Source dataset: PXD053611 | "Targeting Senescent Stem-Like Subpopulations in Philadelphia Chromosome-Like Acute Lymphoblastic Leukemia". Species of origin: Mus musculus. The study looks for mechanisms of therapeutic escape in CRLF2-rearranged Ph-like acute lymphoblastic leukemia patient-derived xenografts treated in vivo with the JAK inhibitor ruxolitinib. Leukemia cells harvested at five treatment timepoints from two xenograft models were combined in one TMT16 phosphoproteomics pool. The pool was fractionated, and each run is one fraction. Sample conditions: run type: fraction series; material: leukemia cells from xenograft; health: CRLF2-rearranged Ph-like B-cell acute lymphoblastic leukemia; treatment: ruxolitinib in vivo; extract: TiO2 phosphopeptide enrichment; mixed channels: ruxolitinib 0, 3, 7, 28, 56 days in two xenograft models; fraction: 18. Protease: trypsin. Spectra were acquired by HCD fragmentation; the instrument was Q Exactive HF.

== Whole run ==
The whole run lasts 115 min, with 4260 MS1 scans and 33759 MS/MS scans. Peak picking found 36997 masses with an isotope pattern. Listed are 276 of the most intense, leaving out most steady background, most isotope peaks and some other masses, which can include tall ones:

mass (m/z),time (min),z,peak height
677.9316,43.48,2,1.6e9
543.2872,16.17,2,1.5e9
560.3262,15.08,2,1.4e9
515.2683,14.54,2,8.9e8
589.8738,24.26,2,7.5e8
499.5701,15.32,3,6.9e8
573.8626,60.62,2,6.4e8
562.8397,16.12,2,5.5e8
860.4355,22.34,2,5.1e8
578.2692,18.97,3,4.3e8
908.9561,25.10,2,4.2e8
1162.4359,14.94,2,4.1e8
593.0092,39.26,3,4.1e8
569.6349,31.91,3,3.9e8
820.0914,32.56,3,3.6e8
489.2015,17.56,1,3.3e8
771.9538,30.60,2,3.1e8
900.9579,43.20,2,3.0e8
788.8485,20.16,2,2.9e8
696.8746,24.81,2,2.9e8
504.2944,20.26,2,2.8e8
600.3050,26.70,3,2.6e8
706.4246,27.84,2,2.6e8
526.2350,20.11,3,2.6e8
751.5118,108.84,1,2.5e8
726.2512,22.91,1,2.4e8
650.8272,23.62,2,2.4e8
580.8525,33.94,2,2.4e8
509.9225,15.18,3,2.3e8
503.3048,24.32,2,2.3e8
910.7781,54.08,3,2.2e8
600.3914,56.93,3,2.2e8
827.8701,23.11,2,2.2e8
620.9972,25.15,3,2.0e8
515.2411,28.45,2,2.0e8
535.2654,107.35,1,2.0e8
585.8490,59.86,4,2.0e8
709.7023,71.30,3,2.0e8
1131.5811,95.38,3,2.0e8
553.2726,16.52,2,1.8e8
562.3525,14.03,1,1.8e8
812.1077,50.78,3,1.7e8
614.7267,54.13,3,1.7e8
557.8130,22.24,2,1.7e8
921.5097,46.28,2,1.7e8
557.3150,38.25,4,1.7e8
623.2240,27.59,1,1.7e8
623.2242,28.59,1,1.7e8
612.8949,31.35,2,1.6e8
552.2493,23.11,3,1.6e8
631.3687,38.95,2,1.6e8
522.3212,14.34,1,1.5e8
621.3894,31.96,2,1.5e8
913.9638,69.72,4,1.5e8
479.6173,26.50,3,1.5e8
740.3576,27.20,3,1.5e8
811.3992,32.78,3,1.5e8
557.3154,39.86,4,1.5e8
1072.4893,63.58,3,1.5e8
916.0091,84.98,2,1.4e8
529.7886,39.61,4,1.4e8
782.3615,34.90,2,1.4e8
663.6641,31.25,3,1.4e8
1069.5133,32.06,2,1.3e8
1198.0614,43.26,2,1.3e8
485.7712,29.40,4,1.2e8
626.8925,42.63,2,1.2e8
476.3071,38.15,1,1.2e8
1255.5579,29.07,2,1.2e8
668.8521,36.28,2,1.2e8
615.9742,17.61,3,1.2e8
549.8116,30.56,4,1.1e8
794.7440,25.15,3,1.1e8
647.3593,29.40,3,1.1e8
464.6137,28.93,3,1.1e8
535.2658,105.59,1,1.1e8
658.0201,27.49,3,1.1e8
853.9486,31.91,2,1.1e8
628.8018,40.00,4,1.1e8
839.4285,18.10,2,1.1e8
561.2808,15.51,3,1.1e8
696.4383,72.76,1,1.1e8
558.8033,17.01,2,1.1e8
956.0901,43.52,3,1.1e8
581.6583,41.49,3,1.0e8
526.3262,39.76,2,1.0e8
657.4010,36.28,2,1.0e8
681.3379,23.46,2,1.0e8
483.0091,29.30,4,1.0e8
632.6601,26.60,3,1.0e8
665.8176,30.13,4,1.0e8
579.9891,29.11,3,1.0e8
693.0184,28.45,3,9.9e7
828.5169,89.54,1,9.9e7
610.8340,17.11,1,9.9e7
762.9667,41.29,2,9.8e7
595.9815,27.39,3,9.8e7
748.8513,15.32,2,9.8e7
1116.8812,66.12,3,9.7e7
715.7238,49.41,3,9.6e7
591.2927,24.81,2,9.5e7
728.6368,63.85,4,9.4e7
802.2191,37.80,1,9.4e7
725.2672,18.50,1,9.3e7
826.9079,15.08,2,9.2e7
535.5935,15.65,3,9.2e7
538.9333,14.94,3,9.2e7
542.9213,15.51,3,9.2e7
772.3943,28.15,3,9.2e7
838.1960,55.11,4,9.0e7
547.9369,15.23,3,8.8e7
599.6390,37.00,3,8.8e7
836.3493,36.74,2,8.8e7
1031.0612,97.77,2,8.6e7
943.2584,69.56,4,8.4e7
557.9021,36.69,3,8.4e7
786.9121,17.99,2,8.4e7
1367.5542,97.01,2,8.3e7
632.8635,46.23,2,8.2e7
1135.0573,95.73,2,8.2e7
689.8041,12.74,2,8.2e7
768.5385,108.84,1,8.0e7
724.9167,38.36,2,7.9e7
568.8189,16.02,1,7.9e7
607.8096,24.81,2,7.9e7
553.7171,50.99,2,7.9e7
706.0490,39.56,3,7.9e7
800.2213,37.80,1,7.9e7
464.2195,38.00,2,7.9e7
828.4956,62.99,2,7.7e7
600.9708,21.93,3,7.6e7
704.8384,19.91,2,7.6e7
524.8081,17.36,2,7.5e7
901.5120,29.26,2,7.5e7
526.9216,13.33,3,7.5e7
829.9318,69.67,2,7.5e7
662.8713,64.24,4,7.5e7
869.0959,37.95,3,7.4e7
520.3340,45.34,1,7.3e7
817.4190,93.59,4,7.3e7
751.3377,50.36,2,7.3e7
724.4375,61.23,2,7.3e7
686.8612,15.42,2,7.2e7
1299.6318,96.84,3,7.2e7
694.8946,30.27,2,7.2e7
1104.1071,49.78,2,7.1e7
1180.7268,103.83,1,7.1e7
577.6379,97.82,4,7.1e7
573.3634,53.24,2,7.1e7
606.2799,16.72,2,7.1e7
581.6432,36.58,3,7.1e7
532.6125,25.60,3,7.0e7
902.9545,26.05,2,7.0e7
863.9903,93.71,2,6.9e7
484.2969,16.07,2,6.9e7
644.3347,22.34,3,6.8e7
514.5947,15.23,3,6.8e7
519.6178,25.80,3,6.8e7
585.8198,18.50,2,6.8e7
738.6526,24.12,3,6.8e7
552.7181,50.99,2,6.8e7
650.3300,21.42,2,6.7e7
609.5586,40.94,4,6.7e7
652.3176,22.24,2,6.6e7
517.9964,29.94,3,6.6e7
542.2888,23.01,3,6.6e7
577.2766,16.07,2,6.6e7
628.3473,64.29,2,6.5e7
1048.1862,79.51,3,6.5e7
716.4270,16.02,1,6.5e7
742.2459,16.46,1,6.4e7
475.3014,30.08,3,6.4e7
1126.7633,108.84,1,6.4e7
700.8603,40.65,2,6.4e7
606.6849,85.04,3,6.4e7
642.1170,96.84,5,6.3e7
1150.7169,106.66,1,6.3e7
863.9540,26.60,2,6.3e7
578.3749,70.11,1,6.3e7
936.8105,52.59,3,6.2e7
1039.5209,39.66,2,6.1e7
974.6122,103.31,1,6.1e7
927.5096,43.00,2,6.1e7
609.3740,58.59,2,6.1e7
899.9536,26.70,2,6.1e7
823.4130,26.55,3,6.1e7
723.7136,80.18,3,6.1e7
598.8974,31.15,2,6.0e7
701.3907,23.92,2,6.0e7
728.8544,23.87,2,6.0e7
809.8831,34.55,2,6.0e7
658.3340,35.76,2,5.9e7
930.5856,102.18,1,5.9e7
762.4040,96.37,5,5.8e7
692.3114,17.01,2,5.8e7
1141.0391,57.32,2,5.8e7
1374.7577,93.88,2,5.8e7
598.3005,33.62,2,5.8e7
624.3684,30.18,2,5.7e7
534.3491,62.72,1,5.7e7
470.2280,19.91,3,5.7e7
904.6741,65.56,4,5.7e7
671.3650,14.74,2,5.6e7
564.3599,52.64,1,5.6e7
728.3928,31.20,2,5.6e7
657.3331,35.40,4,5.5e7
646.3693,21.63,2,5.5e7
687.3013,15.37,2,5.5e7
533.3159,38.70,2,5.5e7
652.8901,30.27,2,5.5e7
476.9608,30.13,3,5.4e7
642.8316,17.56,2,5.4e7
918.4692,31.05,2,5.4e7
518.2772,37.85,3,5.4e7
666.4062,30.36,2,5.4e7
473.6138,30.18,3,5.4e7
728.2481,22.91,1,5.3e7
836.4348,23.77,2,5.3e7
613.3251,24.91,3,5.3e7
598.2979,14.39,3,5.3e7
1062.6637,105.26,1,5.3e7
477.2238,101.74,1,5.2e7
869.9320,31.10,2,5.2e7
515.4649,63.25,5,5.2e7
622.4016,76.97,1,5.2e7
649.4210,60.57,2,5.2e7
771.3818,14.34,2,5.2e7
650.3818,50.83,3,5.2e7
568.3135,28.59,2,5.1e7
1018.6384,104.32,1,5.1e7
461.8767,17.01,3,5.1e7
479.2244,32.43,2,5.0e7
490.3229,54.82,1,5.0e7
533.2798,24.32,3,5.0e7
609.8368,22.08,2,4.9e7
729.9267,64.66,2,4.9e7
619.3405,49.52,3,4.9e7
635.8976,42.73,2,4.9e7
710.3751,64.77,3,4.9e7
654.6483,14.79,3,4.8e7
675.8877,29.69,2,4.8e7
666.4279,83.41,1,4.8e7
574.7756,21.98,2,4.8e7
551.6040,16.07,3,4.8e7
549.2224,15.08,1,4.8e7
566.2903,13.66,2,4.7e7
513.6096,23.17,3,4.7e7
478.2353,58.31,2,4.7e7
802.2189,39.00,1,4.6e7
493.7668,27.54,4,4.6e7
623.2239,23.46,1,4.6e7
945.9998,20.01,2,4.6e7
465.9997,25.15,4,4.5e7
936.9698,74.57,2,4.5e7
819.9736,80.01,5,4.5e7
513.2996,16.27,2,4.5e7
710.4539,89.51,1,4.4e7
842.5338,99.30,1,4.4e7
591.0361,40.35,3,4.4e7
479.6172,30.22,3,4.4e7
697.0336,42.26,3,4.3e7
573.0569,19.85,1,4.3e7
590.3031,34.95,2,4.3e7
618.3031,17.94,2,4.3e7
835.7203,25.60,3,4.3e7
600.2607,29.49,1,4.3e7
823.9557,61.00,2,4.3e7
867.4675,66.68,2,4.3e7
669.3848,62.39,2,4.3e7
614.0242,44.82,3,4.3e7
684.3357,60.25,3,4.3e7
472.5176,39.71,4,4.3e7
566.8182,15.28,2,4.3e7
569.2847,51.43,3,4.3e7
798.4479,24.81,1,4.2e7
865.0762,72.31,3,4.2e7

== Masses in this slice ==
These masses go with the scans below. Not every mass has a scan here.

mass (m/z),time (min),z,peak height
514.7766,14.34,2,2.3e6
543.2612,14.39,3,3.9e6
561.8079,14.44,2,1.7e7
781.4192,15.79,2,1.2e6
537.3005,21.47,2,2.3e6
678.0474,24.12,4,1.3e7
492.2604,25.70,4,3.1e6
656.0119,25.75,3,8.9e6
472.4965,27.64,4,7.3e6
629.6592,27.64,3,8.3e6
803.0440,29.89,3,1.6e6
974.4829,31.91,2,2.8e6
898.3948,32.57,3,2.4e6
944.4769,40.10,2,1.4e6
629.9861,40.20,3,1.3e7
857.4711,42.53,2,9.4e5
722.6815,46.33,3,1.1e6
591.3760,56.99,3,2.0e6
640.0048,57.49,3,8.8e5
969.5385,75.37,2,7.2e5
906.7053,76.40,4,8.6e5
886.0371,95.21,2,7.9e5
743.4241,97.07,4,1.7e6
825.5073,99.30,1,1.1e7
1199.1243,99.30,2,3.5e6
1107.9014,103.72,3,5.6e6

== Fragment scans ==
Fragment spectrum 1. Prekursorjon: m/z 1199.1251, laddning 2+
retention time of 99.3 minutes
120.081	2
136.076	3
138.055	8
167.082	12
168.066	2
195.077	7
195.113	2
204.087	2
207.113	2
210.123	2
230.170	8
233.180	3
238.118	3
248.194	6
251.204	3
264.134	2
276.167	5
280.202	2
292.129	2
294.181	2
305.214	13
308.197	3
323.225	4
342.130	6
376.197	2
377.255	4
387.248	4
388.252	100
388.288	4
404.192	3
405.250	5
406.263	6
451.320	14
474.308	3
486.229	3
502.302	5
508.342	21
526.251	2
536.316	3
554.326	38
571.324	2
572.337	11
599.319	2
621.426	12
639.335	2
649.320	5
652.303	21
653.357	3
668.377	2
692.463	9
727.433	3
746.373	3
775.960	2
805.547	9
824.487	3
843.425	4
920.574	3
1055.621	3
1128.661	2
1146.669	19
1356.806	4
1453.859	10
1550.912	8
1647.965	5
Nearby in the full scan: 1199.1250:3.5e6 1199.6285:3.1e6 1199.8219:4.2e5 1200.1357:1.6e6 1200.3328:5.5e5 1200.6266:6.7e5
Call: none found

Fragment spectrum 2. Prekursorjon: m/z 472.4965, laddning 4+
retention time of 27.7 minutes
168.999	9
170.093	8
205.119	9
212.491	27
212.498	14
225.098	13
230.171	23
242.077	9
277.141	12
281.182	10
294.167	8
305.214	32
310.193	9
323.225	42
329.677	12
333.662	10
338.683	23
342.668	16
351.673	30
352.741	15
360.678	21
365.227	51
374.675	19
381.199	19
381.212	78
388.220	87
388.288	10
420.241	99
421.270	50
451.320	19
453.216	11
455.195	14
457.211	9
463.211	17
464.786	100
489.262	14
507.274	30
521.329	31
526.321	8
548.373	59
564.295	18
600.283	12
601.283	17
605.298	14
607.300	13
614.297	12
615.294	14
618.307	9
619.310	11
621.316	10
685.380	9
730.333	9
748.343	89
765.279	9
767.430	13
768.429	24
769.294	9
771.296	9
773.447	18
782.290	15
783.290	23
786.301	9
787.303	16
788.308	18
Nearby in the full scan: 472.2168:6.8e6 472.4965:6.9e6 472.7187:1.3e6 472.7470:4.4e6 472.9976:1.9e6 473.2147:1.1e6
Call: [TMTpro]-DSGS[Phospho]DLSHRPK[TMTpro]
Reliability: very strong
What each peak is:
281.182	y4+++
305.214	tag ion
310.193	y5+++
352.741	y3++
381.199	int SHR
420.241	b1
421.270	y4++
451.320	y1
464.786	y5++
489.262	b2-H2O
507.274	b2
521.329	y6++
548.373	y2
564.295	b3
621.316	b9-H3PO4++
685.380	y10-H3PO4++
748.343	b5-H3PO4

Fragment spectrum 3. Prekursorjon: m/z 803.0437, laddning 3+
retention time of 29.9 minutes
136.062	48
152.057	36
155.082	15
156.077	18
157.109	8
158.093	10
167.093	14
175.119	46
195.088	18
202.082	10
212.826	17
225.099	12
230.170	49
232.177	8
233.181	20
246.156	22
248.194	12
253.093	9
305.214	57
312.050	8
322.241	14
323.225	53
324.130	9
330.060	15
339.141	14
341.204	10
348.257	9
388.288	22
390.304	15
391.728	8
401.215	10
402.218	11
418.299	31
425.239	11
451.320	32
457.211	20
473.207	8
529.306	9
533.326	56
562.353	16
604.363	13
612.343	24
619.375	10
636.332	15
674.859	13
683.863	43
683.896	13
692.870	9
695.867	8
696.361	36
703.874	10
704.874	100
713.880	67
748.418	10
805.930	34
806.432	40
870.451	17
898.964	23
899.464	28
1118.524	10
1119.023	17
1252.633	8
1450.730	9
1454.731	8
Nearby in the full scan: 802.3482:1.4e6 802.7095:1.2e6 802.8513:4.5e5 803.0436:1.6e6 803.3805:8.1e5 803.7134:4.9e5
Call: [TMTpro]-IDASK[TMTpro]NEEDEGHSNS[Phospho]S
Reliability: weak
Also possible: [TMTpro]-IDASK[TMTpro]NEEDEGHS[Phospho]NSS (very weak)
What each peak is (best match):
305.214	tag ion
390.304	a1
418.299	b1
533.326	b2
562.353	b5++
604.363	b3
619.375	b6++
683.896	b7++
748.418	b8++
805.930	b9++
806.432	b9++ isotope
870.451	b10++
898.964	b11++
899.464	b11++ isotope

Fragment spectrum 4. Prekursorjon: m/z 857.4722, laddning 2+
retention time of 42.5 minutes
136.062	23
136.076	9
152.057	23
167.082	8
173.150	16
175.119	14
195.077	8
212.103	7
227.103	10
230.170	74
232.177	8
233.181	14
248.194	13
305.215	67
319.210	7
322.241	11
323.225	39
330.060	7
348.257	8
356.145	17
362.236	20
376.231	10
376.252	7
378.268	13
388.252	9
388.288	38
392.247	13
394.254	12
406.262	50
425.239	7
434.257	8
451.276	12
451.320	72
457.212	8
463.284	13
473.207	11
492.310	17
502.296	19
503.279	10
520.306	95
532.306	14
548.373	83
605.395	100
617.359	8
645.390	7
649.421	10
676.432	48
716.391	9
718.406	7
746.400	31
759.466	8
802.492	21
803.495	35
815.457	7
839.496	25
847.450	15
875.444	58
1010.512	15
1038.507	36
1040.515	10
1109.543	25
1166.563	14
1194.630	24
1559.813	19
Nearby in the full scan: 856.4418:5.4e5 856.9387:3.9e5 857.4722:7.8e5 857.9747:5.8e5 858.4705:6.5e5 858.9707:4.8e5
Call: [TMTpro]-TNPEEYAGPK[TMTpro]
Reliability: very strong
What each peak is:
136.076	imm. Y
212.103	int NP
227.103	int PE
305.215	tag ion
356.145	int PEE
378.268	a1
406.262	b1
451.320	y1
492.310	a2
502.296	b2-H2O
503.279	b2-NH3
520.306	b2
548.373	y2
605.395	y3
617.359	b3
676.432	y4
718.406	a4
746.400	b4
839.496	y5
847.450	a5
875.444	b5
1010.512	a6
1038.507	b6
1109.543	b7
1166.563	b8
1194.630	y8

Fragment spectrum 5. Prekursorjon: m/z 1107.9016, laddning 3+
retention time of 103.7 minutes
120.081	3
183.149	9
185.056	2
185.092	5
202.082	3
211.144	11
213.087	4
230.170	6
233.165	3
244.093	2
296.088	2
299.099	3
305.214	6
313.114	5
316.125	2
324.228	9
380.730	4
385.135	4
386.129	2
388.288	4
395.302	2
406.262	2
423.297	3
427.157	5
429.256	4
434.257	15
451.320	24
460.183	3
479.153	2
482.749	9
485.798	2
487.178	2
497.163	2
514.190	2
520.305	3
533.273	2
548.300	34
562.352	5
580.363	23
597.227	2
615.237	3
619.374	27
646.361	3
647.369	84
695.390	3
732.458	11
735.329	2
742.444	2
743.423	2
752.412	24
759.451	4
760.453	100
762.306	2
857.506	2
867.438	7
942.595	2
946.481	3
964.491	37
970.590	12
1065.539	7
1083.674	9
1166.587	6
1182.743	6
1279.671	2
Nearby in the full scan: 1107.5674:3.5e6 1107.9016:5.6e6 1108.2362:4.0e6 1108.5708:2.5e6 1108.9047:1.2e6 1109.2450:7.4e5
Call: [TMTpro]-ENVIPLLVTS[Phospho]NSDQFLTTPDGDEK[TMTpro] via the M+1 peak
Reliability: weak
Also possible: [TMTpro]-ENVIPLLVTSNS[Phospho]DQFLTTPDGDEK[TMTpro] via the M+1 peak (very weak); [TMTpro]-ENVIPLLVT[Phospho]SNSDQFLTTPDGDEK[TMTpro] via the M+1 peak (very weak)
What each peak is (best match):
120.081	imm. F
183.149	int IP-CO
185.092	int PD-CO
202.082	int NS
211.144	int IP
213.087	int PD
244.093	int DQ
305.214	tag ion
324.228	int IPL
385.135	int PDGD
406.262	a1
423.297	int VIPL
434.257	b1
451.320	y1
482.749	y6++
520.305	a2
533.273	y7++
548.300	b2
562.352	y2-H2O
580.363	y2
619.374	a3
647.369	b3
695.390	y3
732.458	a4
742.444	b4-H2O
743.423	b4-NH3
752.412	y4
760.453	b4
857.506	b5
867.438	y5
942.595	a6
946.481	y6-H2O
964.491	y6
970.590	b6
1065.539	y7
1083.674	b7
1166.587	y8
1182.743	b8
1279.671	y9

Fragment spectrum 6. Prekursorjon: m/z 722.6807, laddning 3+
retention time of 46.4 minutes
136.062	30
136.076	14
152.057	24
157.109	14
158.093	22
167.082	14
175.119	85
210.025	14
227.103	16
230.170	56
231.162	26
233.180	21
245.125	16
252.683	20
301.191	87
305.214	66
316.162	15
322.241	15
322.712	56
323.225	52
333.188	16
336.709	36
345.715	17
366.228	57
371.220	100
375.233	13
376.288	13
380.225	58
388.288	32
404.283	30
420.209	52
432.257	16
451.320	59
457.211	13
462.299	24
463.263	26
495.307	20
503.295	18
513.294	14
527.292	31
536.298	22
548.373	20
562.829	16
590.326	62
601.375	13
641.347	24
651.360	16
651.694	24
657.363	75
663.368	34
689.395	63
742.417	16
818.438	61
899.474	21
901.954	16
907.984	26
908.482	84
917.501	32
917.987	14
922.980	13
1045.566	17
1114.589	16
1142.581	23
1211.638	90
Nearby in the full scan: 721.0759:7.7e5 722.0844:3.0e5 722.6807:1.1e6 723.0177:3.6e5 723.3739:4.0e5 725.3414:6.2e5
Call: [TMTpro]-RAS[Phospho]ASPS[Phospho]QVEVSAVASR
Reliability: weak
Also possible: [TMTpro]-RAS[Phospho]AS[Phospho]PSQVEVSAVASR (very weak); [TMTpro]-RASAS[Phospho]PS[Phospho]QVEVSAVASR (very weak)
What each peak is (best match):
157.109	y1-H2O
158.093	y1-NH3
175.119	y1
231.162	b1++
245.125	y2-NH3
301.191	b3-H3PO4++
305.214	tag ion
316.162	y3-NH3
333.188	y3
336.709	b4-H3PO4++
380.225	b5-H3PO4++
420.209	b5-H2O++
432.257	y4
503.295	y5
590.326	y6
601.375	b3-H3PO4
689.395	y7
818.438	y8
917.501	y9
1045.566	y10
1114.589	y11-H3PO4
1211.638	y12-H3PO4

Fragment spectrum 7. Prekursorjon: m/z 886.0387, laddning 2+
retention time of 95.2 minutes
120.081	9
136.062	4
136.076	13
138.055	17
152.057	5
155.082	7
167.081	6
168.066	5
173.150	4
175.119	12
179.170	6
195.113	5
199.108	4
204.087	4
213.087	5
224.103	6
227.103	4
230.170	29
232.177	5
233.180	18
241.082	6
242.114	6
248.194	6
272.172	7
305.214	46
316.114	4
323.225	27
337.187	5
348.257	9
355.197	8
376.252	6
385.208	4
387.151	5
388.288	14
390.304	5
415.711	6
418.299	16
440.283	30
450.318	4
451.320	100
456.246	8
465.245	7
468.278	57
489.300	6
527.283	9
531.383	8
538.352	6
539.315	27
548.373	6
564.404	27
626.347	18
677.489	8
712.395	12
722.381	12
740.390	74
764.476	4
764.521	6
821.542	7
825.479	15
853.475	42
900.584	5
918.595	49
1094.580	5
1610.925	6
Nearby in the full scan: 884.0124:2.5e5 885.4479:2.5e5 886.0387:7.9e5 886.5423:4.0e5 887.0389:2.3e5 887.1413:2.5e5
Call: [TMTpro]-YASNLPGSLLK[TMTpro]
Reliability: very strong
What each peak is:
136.076	imm. Y
155.082	int PG
224.103	int PGS-H2O
242.114	int PGS
305.214	tag ion
355.197	int LPGS
440.283	a1
451.320	y1
468.278	b1
539.315	b2
564.404	y2
626.347	b3
677.489	y3
712.395	a4
722.381	b4-H2O
740.390	b4
764.521	y4
821.542	y5
825.479	a5
853.475	b5
900.584	y6-H2O
918.595	y6
1094.580	b8

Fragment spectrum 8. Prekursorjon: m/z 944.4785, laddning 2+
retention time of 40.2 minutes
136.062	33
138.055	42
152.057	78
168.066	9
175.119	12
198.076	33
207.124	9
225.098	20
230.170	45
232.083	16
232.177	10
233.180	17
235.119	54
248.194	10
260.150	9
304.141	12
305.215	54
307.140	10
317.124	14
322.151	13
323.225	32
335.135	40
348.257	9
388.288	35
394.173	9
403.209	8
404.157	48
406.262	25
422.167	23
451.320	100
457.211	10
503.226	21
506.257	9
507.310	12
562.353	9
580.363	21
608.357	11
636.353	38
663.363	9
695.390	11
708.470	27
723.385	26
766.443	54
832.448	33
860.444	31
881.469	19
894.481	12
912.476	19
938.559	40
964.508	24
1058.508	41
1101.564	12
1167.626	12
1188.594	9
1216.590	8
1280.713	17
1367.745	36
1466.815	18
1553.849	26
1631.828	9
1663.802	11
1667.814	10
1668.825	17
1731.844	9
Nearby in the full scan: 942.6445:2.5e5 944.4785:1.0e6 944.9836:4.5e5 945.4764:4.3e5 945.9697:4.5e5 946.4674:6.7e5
Call: [TMTpro]-TTESHM[Oxidation]DWEK[TMTpro]
Reliability: very strong
What each peak is:
305.215	tag ion
406.262	b1
451.320	y1
507.310	b2
562.353	y2-H2O
580.363	y2
608.357	a3
636.353	b3
695.390	a4
723.385	b4
766.443	y3
832.448	a5
860.444	b5
881.469	y4
912.476	precursor-CH4SO++
964.508	y5-CH4SO
1058.508	b7-CH4SO
1101.564	y6-CH4SO
1188.594	y7-CH4SO

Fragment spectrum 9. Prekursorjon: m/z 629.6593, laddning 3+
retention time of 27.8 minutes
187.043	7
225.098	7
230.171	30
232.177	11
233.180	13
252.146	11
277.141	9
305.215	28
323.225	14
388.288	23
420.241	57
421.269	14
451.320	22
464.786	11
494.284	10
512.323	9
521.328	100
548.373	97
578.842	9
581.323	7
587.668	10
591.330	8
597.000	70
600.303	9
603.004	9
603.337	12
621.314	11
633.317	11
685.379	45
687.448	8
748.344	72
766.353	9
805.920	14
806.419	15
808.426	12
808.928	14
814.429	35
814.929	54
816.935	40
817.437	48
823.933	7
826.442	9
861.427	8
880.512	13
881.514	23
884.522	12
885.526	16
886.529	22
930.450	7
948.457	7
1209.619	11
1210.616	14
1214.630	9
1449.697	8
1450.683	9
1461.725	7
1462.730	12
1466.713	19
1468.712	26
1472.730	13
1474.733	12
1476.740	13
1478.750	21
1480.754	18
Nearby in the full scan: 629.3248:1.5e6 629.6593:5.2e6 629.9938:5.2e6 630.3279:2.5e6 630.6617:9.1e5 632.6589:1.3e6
Same neutral mass as scan 2, in a different charge state and at about the same time. Recurring here: that scan's b1, y1, y2, y4++, y5++ and y6++.
Call: [TMTpro]-DSGS[Phospho]DLSHRPK[TMTpro]
Reliability: moderate
Also possible: [TMTpro]-DS[Phospho]GSDLSHRPK[TMTpro] (very weak)
What each peak is (best match):
225.098	int SH
305.215	tag ion
420.241	b1
421.269	y4++
451.320	y1
464.786	y5++
494.284	int LSHR
512.323	y6-H2O++
521.328	y6++
548.373	y2
578.842	y7++
597.000	precursor-H3PO4+++
621.314	b9-H3PO4++
633.317	b4-H3PO4
685.379	y10-H3PO4++
687.448	y3-NH3
748.344	b5-H3PO4
861.427	b6-H3PO4
948.457	b7-H3PO4

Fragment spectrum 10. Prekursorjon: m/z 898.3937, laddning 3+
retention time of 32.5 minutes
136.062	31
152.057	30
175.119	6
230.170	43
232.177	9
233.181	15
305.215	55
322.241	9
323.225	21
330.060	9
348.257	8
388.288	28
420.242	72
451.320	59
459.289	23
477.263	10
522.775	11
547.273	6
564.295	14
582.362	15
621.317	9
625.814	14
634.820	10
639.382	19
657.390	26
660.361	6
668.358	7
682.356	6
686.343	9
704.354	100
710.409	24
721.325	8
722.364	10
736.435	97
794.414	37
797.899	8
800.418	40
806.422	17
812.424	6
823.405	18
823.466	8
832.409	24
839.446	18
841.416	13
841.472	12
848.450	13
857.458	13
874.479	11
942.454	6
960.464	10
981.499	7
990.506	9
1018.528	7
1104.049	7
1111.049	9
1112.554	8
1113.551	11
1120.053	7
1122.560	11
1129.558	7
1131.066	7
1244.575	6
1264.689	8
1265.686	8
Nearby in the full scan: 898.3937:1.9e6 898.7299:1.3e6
Call: [TMTpro]-DGSGTPS[Phospho]RHSLS[Phospho]GS[Phospho]SPGMK[TMTpro]
Reliability: weak
Also possible: [TMTpro]-DGSGTPS[Phospho]RHSLS[Phospho]GSS[Phospho]PGMK[TMTpro] (very weak); [TMTpro]-DGSGT[Phospho]PSRHSLS[Phospho]GS[Phospho]SPGMK[TMTpro] (very weak); [TMTpro]-DGSGTPS[Phospho]RHSLSGS[Phospho]S[Phospho]PGMK[TMTpro] (very weak)
What each peak is (best match):
305.215	tag ion
420.242	b1
451.320	y1
477.263	b2
522.775	b8-H3PO4++
564.295	b3
582.362	y2
621.317	b4
634.820	b10-H3PO4++
639.382	y3
704.354	b5-H2O
722.364	b5
736.435	y4
823.466	y5

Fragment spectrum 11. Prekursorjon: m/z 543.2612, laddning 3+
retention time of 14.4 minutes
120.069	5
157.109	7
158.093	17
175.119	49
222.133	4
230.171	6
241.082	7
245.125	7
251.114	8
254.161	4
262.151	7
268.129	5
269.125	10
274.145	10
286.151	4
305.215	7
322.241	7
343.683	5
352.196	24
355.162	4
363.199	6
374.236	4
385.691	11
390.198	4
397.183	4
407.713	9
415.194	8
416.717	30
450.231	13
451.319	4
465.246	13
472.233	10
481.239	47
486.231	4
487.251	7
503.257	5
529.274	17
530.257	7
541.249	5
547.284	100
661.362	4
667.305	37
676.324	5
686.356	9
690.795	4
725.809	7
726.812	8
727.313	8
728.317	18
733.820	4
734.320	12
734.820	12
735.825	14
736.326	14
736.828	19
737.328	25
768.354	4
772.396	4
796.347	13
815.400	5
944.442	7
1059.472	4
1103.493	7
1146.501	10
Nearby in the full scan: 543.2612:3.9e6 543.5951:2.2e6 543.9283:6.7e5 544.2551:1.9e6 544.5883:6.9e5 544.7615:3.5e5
Call: [TMTpro]-C[Carbamidomethyl]SDEERPSTSR
Reliability: very strong
What each peak is:
157.109	y1-H2O
158.093	y1-NH3
175.119	y1
245.125	y2-NH3
254.161	int RP
262.151	y2
274.145	y5++
286.151	int ER
305.215	tag ion
343.683	y6-NH3++
352.196	y6++
363.199	y3
397.183	int EER-H2O
407.713	y7-H2O++
415.194	int EER
416.717	y7++
450.231	y4
465.246	b1
472.233	y8-H2O++
481.239	y8++
529.274	y5-H2O
530.257	y5-NH3
541.249	b6++
547.284	y5
667.305	b3
686.356	y6-NH3
768.354	a4
796.347	b4
815.400	y7-NH3
944.442	y8-NH3
1059.472	y9-NH3
1146.501	y10-NH3

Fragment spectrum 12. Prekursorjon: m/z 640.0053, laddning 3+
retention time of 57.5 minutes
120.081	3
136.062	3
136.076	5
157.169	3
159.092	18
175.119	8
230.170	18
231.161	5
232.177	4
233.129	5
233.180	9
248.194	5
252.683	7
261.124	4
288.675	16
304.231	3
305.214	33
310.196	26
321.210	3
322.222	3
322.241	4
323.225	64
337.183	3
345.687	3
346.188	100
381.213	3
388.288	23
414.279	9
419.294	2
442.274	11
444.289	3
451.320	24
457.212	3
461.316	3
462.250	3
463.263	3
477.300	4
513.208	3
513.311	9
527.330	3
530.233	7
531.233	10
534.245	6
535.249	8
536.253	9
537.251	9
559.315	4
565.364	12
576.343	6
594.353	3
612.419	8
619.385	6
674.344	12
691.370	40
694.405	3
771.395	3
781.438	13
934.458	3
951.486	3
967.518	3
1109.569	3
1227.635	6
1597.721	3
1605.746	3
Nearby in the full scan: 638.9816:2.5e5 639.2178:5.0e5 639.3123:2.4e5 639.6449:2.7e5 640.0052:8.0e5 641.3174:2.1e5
Call: [TMTpro]-RDDPYWSENK[TMTpro]
Reliability: very strong
What each peak is:
136.076	imm. Y
159.092	imm. W
231.161	b1++
233.129	int PY-CO
261.124	int PY
288.675	b2++
305.214	tag ion
337.183	b3-H2O++
346.188	b3++
451.320	y1
461.316	b1
559.315	b2-NH3
565.364	y2
576.343	b2
674.344	b3-NH3
691.370	b3
694.405	y3
771.395	b4-NH3
781.438	y4
934.458	b5-NH3
951.486	b5
967.518	y5
1227.635	y7

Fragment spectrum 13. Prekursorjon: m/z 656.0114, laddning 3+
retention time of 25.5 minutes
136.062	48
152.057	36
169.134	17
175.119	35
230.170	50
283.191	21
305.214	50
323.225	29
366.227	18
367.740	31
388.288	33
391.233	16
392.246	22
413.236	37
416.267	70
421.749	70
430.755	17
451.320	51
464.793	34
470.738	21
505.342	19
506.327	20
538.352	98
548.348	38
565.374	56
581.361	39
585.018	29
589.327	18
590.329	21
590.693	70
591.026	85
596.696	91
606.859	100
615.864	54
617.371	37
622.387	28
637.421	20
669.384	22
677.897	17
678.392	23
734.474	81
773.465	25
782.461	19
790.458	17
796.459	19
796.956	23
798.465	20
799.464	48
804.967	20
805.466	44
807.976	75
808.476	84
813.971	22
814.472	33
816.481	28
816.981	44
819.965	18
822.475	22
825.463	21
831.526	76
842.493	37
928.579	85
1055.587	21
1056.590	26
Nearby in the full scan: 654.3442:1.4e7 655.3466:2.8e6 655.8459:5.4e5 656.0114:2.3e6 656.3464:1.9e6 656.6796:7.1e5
Call: [TMTpro]-SRS[Phospho]RS[Phospho]PPPVSK[TMTpro]
Reliability: strong
What each peak is:
305.214	tag ion
367.740	y4++
391.233	int PPPV
392.246	b1
416.267	y5++
451.320	y1
464.793	y6++
470.738	b5-H3PO4++
538.352	y2
548.348	b2
617.371	b3-H3PO4
637.421	y3
734.474	y4
773.465	b4-H3PO4
831.526	y5
928.579	y6

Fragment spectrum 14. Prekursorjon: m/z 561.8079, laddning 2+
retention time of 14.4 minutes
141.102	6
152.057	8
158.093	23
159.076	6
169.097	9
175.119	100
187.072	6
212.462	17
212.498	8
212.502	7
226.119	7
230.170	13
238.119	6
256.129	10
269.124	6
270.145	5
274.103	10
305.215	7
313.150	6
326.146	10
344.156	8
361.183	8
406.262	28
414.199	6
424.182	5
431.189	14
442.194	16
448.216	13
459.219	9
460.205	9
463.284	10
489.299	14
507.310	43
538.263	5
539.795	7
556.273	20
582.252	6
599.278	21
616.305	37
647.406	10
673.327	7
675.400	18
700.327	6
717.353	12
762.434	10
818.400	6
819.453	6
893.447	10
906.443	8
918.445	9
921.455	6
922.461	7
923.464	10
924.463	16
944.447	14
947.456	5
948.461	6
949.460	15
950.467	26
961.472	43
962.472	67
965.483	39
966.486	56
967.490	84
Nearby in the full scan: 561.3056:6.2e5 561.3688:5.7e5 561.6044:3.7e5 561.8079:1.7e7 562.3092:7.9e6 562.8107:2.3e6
Call: [TMTpro]-TTPASGER
Reliability: very strong
What each peak is:
158.093	y1-NH3
175.119	y1
238.119	int PAS-H2O
256.129	int PAS
270.145	int TPA
274.103	int SGE
305.215	tag ion
313.150	int PASG
344.156	y3-NH3
361.183	y3
406.262	b1
431.189	y4-NH3
442.194	int PASGE
448.216	y4
489.299	b2-H2O
507.310	b2
599.278	y6-NH3
616.305	y6
647.406	a4
675.400	b4
700.327	y7-NH3
717.353	y7
762.434	b5
819.453	b6

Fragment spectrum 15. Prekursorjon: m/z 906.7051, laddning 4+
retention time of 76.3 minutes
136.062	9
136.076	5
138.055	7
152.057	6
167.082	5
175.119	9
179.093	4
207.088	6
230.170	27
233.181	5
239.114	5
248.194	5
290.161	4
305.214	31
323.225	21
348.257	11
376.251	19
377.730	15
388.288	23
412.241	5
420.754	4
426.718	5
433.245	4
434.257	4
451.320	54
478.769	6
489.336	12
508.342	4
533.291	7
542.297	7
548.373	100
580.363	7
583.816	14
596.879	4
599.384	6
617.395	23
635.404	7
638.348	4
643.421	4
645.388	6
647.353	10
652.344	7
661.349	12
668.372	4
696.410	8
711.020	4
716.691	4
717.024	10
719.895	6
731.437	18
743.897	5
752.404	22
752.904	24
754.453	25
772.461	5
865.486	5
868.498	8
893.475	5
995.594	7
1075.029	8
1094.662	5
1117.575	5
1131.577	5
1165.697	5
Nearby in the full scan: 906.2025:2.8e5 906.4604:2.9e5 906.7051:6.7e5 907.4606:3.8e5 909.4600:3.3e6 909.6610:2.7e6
Call: [TMTpro]-AIQNHS[Phospho]QTHLSPTTC[Carbamidomethyl]QGIAVLQHS[Phospho]PK[TMTpro] via the M+2 peak
Reliability: moderate
Also possible: [TMTpro]-AIQNHSQTHLS[Phospho]PTTC[Carbamidomethyl]QGIAVLQHS[Phospho]PK[TMTpro] via the M+2 peak (very weak); [TMTpro]-AIQNHSQT[Phospho]HLSPTTC[Carbamidomethyl]QGIAVLQHS[Phospho]PK[TMTpro] via the M+2 peak (very weak)
What each peak is (best match):
239.114	int TH
305.214	tag ion
348.257	a1
376.251	b1
377.730	y4-H3PO4++
426.718	y4++
451.320	y1
489.336	b2
533.291	b7-H3PO4++
548.373	y2
583.816	b8-H3PO4++
599.384	b3-H2O
617.395	b3
652.344	b9-H3PO4++
731.437	b4
752.404	b11-H3PO4++
752.904	b11-H3PO4++ isotope
754.453	y4-H3PO4
868.498	b5
995.594	y6-H3PO4
1094.662	y7-H3PO4
1165.697	y8-H3PO4

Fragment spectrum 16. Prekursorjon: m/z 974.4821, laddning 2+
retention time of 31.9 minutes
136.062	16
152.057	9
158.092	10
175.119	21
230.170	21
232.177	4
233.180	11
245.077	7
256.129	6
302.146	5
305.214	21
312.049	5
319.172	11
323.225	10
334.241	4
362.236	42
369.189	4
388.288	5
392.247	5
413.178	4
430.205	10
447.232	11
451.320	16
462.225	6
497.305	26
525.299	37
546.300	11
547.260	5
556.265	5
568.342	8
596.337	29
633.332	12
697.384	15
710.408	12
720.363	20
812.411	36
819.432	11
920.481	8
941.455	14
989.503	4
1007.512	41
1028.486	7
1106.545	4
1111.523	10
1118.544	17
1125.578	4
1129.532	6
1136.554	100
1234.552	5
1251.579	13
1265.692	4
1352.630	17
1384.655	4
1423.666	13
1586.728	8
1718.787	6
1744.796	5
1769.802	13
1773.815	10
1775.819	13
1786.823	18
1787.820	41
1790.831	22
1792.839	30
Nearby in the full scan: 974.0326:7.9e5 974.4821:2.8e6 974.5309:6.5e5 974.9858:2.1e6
Call: [TMTpro]-GYATDESTVSSVQGSR
Reliability: very strong
What each peak is:
158.092	y1-NH3
175.119	y1
245.077	int DE
302.146	y3-NH3
305.214	tag ion
319.172	y3
334.241	a1
362.236	b1
430.205	y4-NH3
447.232	y4
497.305	a2
525.299	b2
546.300	y5
568.342	a3
596.337	b3
633.332	y6
697.384	b4
720.363	y7
812.411	b5
819.432	y8
920.481	y9
941.455	b6
989.503	y10-H2O
1007.512	y10
1028.486	b7
1111.523	b8-H2O
1118.544	y11-H2O
1129.532	b8
1136.554	y11
1234.552	y12-NH3
1251.579	y12
1352.630	y13
1384.655	b11-H2O
1423.666	y14
1586.728	y15

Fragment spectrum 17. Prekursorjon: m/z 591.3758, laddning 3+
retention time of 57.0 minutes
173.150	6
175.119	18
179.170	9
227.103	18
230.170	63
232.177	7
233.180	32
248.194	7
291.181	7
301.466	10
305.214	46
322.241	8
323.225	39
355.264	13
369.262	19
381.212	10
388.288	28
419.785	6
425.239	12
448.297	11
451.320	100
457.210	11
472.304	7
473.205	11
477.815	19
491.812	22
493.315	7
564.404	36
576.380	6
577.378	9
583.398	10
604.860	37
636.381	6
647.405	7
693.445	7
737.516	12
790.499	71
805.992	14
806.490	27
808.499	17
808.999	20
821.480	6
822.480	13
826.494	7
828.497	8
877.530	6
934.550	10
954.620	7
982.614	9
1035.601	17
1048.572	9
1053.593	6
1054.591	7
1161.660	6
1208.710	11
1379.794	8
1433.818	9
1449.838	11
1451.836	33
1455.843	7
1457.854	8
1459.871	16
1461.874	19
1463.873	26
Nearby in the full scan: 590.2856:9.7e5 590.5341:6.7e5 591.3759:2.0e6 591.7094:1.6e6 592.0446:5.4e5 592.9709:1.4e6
Call: [TMTpro]-K[TMTpro]TGSPEIK[TMTpro]
Reliability: very strong
What each peak is:
305.214	tag ion
369.262	b1++
419.785	b2++
448.297	b3++
451.320	y1
491.812	b4++
564.404	y2
604.860	b6++
693.445	y3
737.516	b1
790.499	y4
877.530	y5
934.550	y6
954.620	a4
982.614	b4
1035.601	y7
1208.710	b6

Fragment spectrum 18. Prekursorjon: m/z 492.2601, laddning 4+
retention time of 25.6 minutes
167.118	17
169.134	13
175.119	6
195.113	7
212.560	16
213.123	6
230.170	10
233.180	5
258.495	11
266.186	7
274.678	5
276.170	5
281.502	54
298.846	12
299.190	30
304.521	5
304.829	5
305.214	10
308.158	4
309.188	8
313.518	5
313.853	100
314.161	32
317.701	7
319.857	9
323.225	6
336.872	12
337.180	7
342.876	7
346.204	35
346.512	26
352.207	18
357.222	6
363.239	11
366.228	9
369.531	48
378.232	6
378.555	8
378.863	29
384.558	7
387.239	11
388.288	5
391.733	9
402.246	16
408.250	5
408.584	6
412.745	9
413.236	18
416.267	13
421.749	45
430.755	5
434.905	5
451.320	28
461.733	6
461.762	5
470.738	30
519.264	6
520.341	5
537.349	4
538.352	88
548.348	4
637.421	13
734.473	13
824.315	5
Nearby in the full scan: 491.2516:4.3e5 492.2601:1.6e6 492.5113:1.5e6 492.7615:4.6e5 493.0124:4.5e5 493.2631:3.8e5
Same neutral mass as scan 13, at another charge and at about the same time. Recurring here: scan 13's b2, y1, y2, y3, y4 and y5++.
Call: [TMTpro]-SRS[Phospho]RS[Phospho]PPPVSK[TMTpro]
Reliability: strong
What each peak is:
274.678	b2++
305.214	tag ion
309.188	b3-H3PO4++
387.239	b4-H3PO4++
416.267	y5++
451.320	y1
470.738	b5-H3PO4++
519.264	b6-H3PO4++
520.341	y2-H2O
538.352	y2
548.348	b2
637.421	y3
734.473	y4

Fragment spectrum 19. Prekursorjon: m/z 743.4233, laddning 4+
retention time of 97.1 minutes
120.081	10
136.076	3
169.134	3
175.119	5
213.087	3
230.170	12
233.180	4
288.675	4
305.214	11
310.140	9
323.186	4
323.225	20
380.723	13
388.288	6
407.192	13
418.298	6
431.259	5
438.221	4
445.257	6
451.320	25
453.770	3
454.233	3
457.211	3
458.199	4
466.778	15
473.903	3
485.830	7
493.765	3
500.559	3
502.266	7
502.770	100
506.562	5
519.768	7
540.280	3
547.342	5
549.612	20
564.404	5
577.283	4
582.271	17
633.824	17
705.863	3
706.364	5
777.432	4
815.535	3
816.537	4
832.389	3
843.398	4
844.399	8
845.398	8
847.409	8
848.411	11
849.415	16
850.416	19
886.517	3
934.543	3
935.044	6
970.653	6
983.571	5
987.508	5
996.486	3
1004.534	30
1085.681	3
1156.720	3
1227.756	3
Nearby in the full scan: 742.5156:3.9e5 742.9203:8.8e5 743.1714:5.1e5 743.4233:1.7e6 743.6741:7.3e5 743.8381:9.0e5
Call: [TMTpro]-IERGEDPPPDIFAAADSK[TMTpro]K[TMTpro] via the M+2 peak
Reliability: very strong
What each peak is:
120.081	imm. F
305.214	tag ion
310.140	int DPP
407.192	int DPPP
418.298	b1
445.257	b5++
451.320	y1
458.199	int RGED
485.830	y3++
493.765	b6-H2O++
502.770	b6++
547.342	b2
705.863	b10++
706.364	b10++ isotope
934.543	y12++
935.044	y12++ isotope
970.653	y3
987.508	b6-NH3
1004.534	b6
1085.681	y4
1156.720	y5
1227.756	y6

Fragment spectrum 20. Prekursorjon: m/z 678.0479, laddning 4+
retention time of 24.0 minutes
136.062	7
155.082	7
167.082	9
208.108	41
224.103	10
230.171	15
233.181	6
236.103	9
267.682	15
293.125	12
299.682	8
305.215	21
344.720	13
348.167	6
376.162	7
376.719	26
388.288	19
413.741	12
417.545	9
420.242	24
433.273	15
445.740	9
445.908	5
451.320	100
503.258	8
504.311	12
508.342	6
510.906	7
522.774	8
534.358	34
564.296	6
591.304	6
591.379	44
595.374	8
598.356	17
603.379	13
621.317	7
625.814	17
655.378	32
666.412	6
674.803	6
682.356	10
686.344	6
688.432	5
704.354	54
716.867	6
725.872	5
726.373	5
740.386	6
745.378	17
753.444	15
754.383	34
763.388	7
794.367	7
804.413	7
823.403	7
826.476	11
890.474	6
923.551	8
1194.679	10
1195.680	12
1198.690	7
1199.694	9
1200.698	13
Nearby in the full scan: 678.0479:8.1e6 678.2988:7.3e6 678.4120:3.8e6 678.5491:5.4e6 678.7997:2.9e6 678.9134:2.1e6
Call: [TMTpro]-DGSGT[Phospho]PSRHS[Phospho]LSGSS[Phospho]PGM[Oxidation]K[TMTpro]
Reliability: weak
Also possible: [TMTpro]-DGSGT[Phospho]PSRHS[Phospho]LS[Phospho]GSSPGM[Oxidation]K[TMTpro] (very weak); [TMTpro]-DGSGT[Phospho]PSRHSLSGS[Phospho]S[Phospho]PGM[Oxidation]K[TMTpro] (very weak); [TMTpro]-DGSGT[Phospho]PSRHS[Phospho]LSGS[Phospho]SPGM[Oxidation]K[TMTpro] (very weak)
What each peak is (best match):
267.682	y2-CH4SO++
299.682	y2++
305.215	tag ion
344.720	y4-CH4SO++
376.719	y4++
420.242	b1
451.320	y1
522.774	b8-H3PO4++
534.358	y2-CH4SO
564.296	b3
591.304	b9-H3PO4++
591.379	y3-CH4SO
598.356	y2
621.317	b4
655.378	y3
674.803	b10-H3PO4++
688.432	y4-CH4SO
704.354	b5-H3PO4

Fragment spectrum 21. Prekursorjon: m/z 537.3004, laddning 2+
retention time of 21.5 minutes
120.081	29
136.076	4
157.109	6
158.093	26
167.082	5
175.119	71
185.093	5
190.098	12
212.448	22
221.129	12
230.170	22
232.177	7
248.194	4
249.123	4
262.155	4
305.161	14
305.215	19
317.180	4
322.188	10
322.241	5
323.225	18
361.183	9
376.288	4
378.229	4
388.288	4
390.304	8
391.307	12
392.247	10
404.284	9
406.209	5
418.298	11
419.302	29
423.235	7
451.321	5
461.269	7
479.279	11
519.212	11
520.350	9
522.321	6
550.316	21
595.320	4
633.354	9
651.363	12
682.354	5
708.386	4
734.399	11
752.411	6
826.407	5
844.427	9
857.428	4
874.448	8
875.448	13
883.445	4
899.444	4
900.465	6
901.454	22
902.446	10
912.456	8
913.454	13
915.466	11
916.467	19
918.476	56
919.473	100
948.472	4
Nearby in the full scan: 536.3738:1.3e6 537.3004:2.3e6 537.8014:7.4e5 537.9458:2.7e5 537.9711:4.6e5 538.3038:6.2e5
Call: [TMTpro]-SSATTFR
Reliability: very strong
What each peak is:
120.081	imm. F
157.109	y1-H2O
158.093	y1-NH3
175.119	y1
305.161	y2-NH3
305.215	tag ion
322.188	y2
392.247	b1
406.209	y3-NH3
423.235	y3
461.269	b2-H2O
479.279	b2
522.321	a3
550.316	b3
595.320	y5
633.354	b4-H2O
651.363	b4
682.354	y6
734.399	b5-H2O
752.411	b5

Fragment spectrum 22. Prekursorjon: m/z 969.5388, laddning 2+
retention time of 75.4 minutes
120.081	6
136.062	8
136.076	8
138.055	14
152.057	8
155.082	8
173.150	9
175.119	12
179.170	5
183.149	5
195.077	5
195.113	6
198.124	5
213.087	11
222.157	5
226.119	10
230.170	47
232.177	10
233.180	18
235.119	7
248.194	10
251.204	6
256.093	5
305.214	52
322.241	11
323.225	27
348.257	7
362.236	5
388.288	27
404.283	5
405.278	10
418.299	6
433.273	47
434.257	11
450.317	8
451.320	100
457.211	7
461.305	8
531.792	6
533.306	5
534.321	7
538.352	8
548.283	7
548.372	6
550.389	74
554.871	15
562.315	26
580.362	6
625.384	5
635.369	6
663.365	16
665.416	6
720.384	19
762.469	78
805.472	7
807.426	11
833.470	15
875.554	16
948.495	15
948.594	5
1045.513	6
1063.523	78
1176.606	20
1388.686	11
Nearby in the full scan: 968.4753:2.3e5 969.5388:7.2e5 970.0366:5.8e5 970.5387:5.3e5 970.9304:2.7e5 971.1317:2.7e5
Call: [TMTpro]-QETGIDDIPDVK[TMTpro]
Reliability: very strong
What each peak is:
213.087	int PD
305.214	tag ion
405.278	a1
433.273	b1
451.320	y1
534.321	a2
550.389	y2
562.315	b2
635.369	a3
663.365	b3
665.416	y3
720.384	b4
762.469	y4
805.472	a5
833.470	b5
875.554	y5
948.495	b6
1045.513	b7-H2O
1063.523	b7
1176.606	b8
1388.686	b10

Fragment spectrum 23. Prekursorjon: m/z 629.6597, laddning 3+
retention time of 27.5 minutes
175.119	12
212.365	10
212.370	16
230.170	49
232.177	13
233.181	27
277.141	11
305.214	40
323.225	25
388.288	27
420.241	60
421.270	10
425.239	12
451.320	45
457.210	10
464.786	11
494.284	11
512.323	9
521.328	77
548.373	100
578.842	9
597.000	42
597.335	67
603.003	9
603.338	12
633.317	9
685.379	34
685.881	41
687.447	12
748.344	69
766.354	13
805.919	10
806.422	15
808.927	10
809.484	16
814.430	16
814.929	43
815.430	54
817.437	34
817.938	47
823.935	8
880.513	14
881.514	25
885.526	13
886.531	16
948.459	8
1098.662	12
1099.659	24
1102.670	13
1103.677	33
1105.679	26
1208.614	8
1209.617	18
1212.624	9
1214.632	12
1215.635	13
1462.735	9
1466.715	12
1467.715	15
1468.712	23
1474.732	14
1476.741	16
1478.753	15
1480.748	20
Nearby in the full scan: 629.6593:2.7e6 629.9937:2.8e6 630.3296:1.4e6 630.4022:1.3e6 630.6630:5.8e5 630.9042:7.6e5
Same neutral mass as scan 2, in a different charge state and at about the same time. The peaks in common include scan 2's b1, y1, y2, y4++, y5++ and y6++.
Call: [TMTpro]-DSGS[Phospho]DLSHRPK[TMTpro]
Reliability: moderate
Also possible: [TMTpro]-DS[Phospho]GSDLSHRPK[TMTpro] (very weak)
What each peak is (best match):
305.214	tag ion
420.241	b1
421.270	y4++
451.320	y1
464.786	y5++
494.284	int LSHR
512.323	y6-H2O++
521.328	y6++
548.373	y2
578.842	y7++
597.000	precursor-H3PO4+++
597.335	precursor-H3PO4+++ isotope
633.317	b4-H3PO4
685.379	y10-H3PO4++
685.881	y10-H3PO4++ isotope
687.447	y3-NH3
748.344	b5-H3PO4
948.459	b7-H3PO4
1467.715	y10
1468.712	y10 isotope

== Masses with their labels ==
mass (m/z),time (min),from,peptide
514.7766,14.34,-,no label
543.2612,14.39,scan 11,[TMTpro]-C[Carbamidomethyl]SDEERPSTSR
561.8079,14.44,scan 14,[TMTpro]-TTPASGER
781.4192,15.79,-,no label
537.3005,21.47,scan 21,[TMTpro]-SSATTFR
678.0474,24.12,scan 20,[TMTpro]-DGSGT[Phospho]PSRHS[Phospho]LSGSS[Phospho]PGM[Oxidation]K[TMTpro] (site uncertain)
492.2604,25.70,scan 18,[TMTpro]-SRS[Phospho]RS[Phospho]PPPVSK[TMTpro]
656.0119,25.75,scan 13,[TMTpro]-SRS[Phospho]RS[Phospho]PPPVSK[TMTpro]
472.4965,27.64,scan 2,[TMTpro]-DSGS[Phospho]DLSHRPK[TMTpro]
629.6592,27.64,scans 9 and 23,[TMTpro]-DSGS[Phospho]DLSHRPK[TMTpro] (site uncertain)
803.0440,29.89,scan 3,[TMTpro]-IDASK[TMTpro]NEEDEGHSNS[Phospho]S (site uncertain)
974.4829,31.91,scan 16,[TMTpro]-GYATDESTVSSVQGSR
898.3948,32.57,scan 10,[TMTpro]-DGSGTPS[Phospho]RHSLS[Phospho]GS[Phospho]SPGMK[TMTpro] (only a guess)
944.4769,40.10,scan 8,[TMTpro]-TTESHM[Oxidation]DWEK[TMTpro]
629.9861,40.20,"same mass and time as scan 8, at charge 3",[TMTpro]-TTESHM[Oxidation]DWEK[TMTpro]
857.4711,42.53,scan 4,[TMTpro]-TNPEEYAGPK[TMTpro]
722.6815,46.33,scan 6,[TMTpro]-RAS[Phospho]ASPS[Phospho]QVEVSAVASR (site uncertain)
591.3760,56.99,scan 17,[TMTpro]-K[TMTpro]TGSPEIK[TMTpro]
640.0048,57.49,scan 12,[TMTpro]-RDDPYWSENK[TMTpro]
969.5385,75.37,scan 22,[TMTpro]-QETGIDDIPDVK[TMTpro]
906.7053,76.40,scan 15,[TMTpro]-AIQNHS[Phospho]QTHLSPTTC[Carbamidomethyl]QGIAVLQHS[Phospho]PK[TMTpro] via the M+2 peak (site uncertain)
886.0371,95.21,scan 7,[TMTpro]-YASNLPGSLLK[TMTpro]
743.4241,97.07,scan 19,[TMTpro]-IERGEDPPPDIFAAADSK[TMTpro]K[TMTpro] via the M+2 peak
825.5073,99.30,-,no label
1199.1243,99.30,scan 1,no label
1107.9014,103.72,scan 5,[TMTpro]-ENVIPLLVTS[Phospho]NSDQFLTTPDGDEK[TMTpro] via the M+1 peak (site uncertain)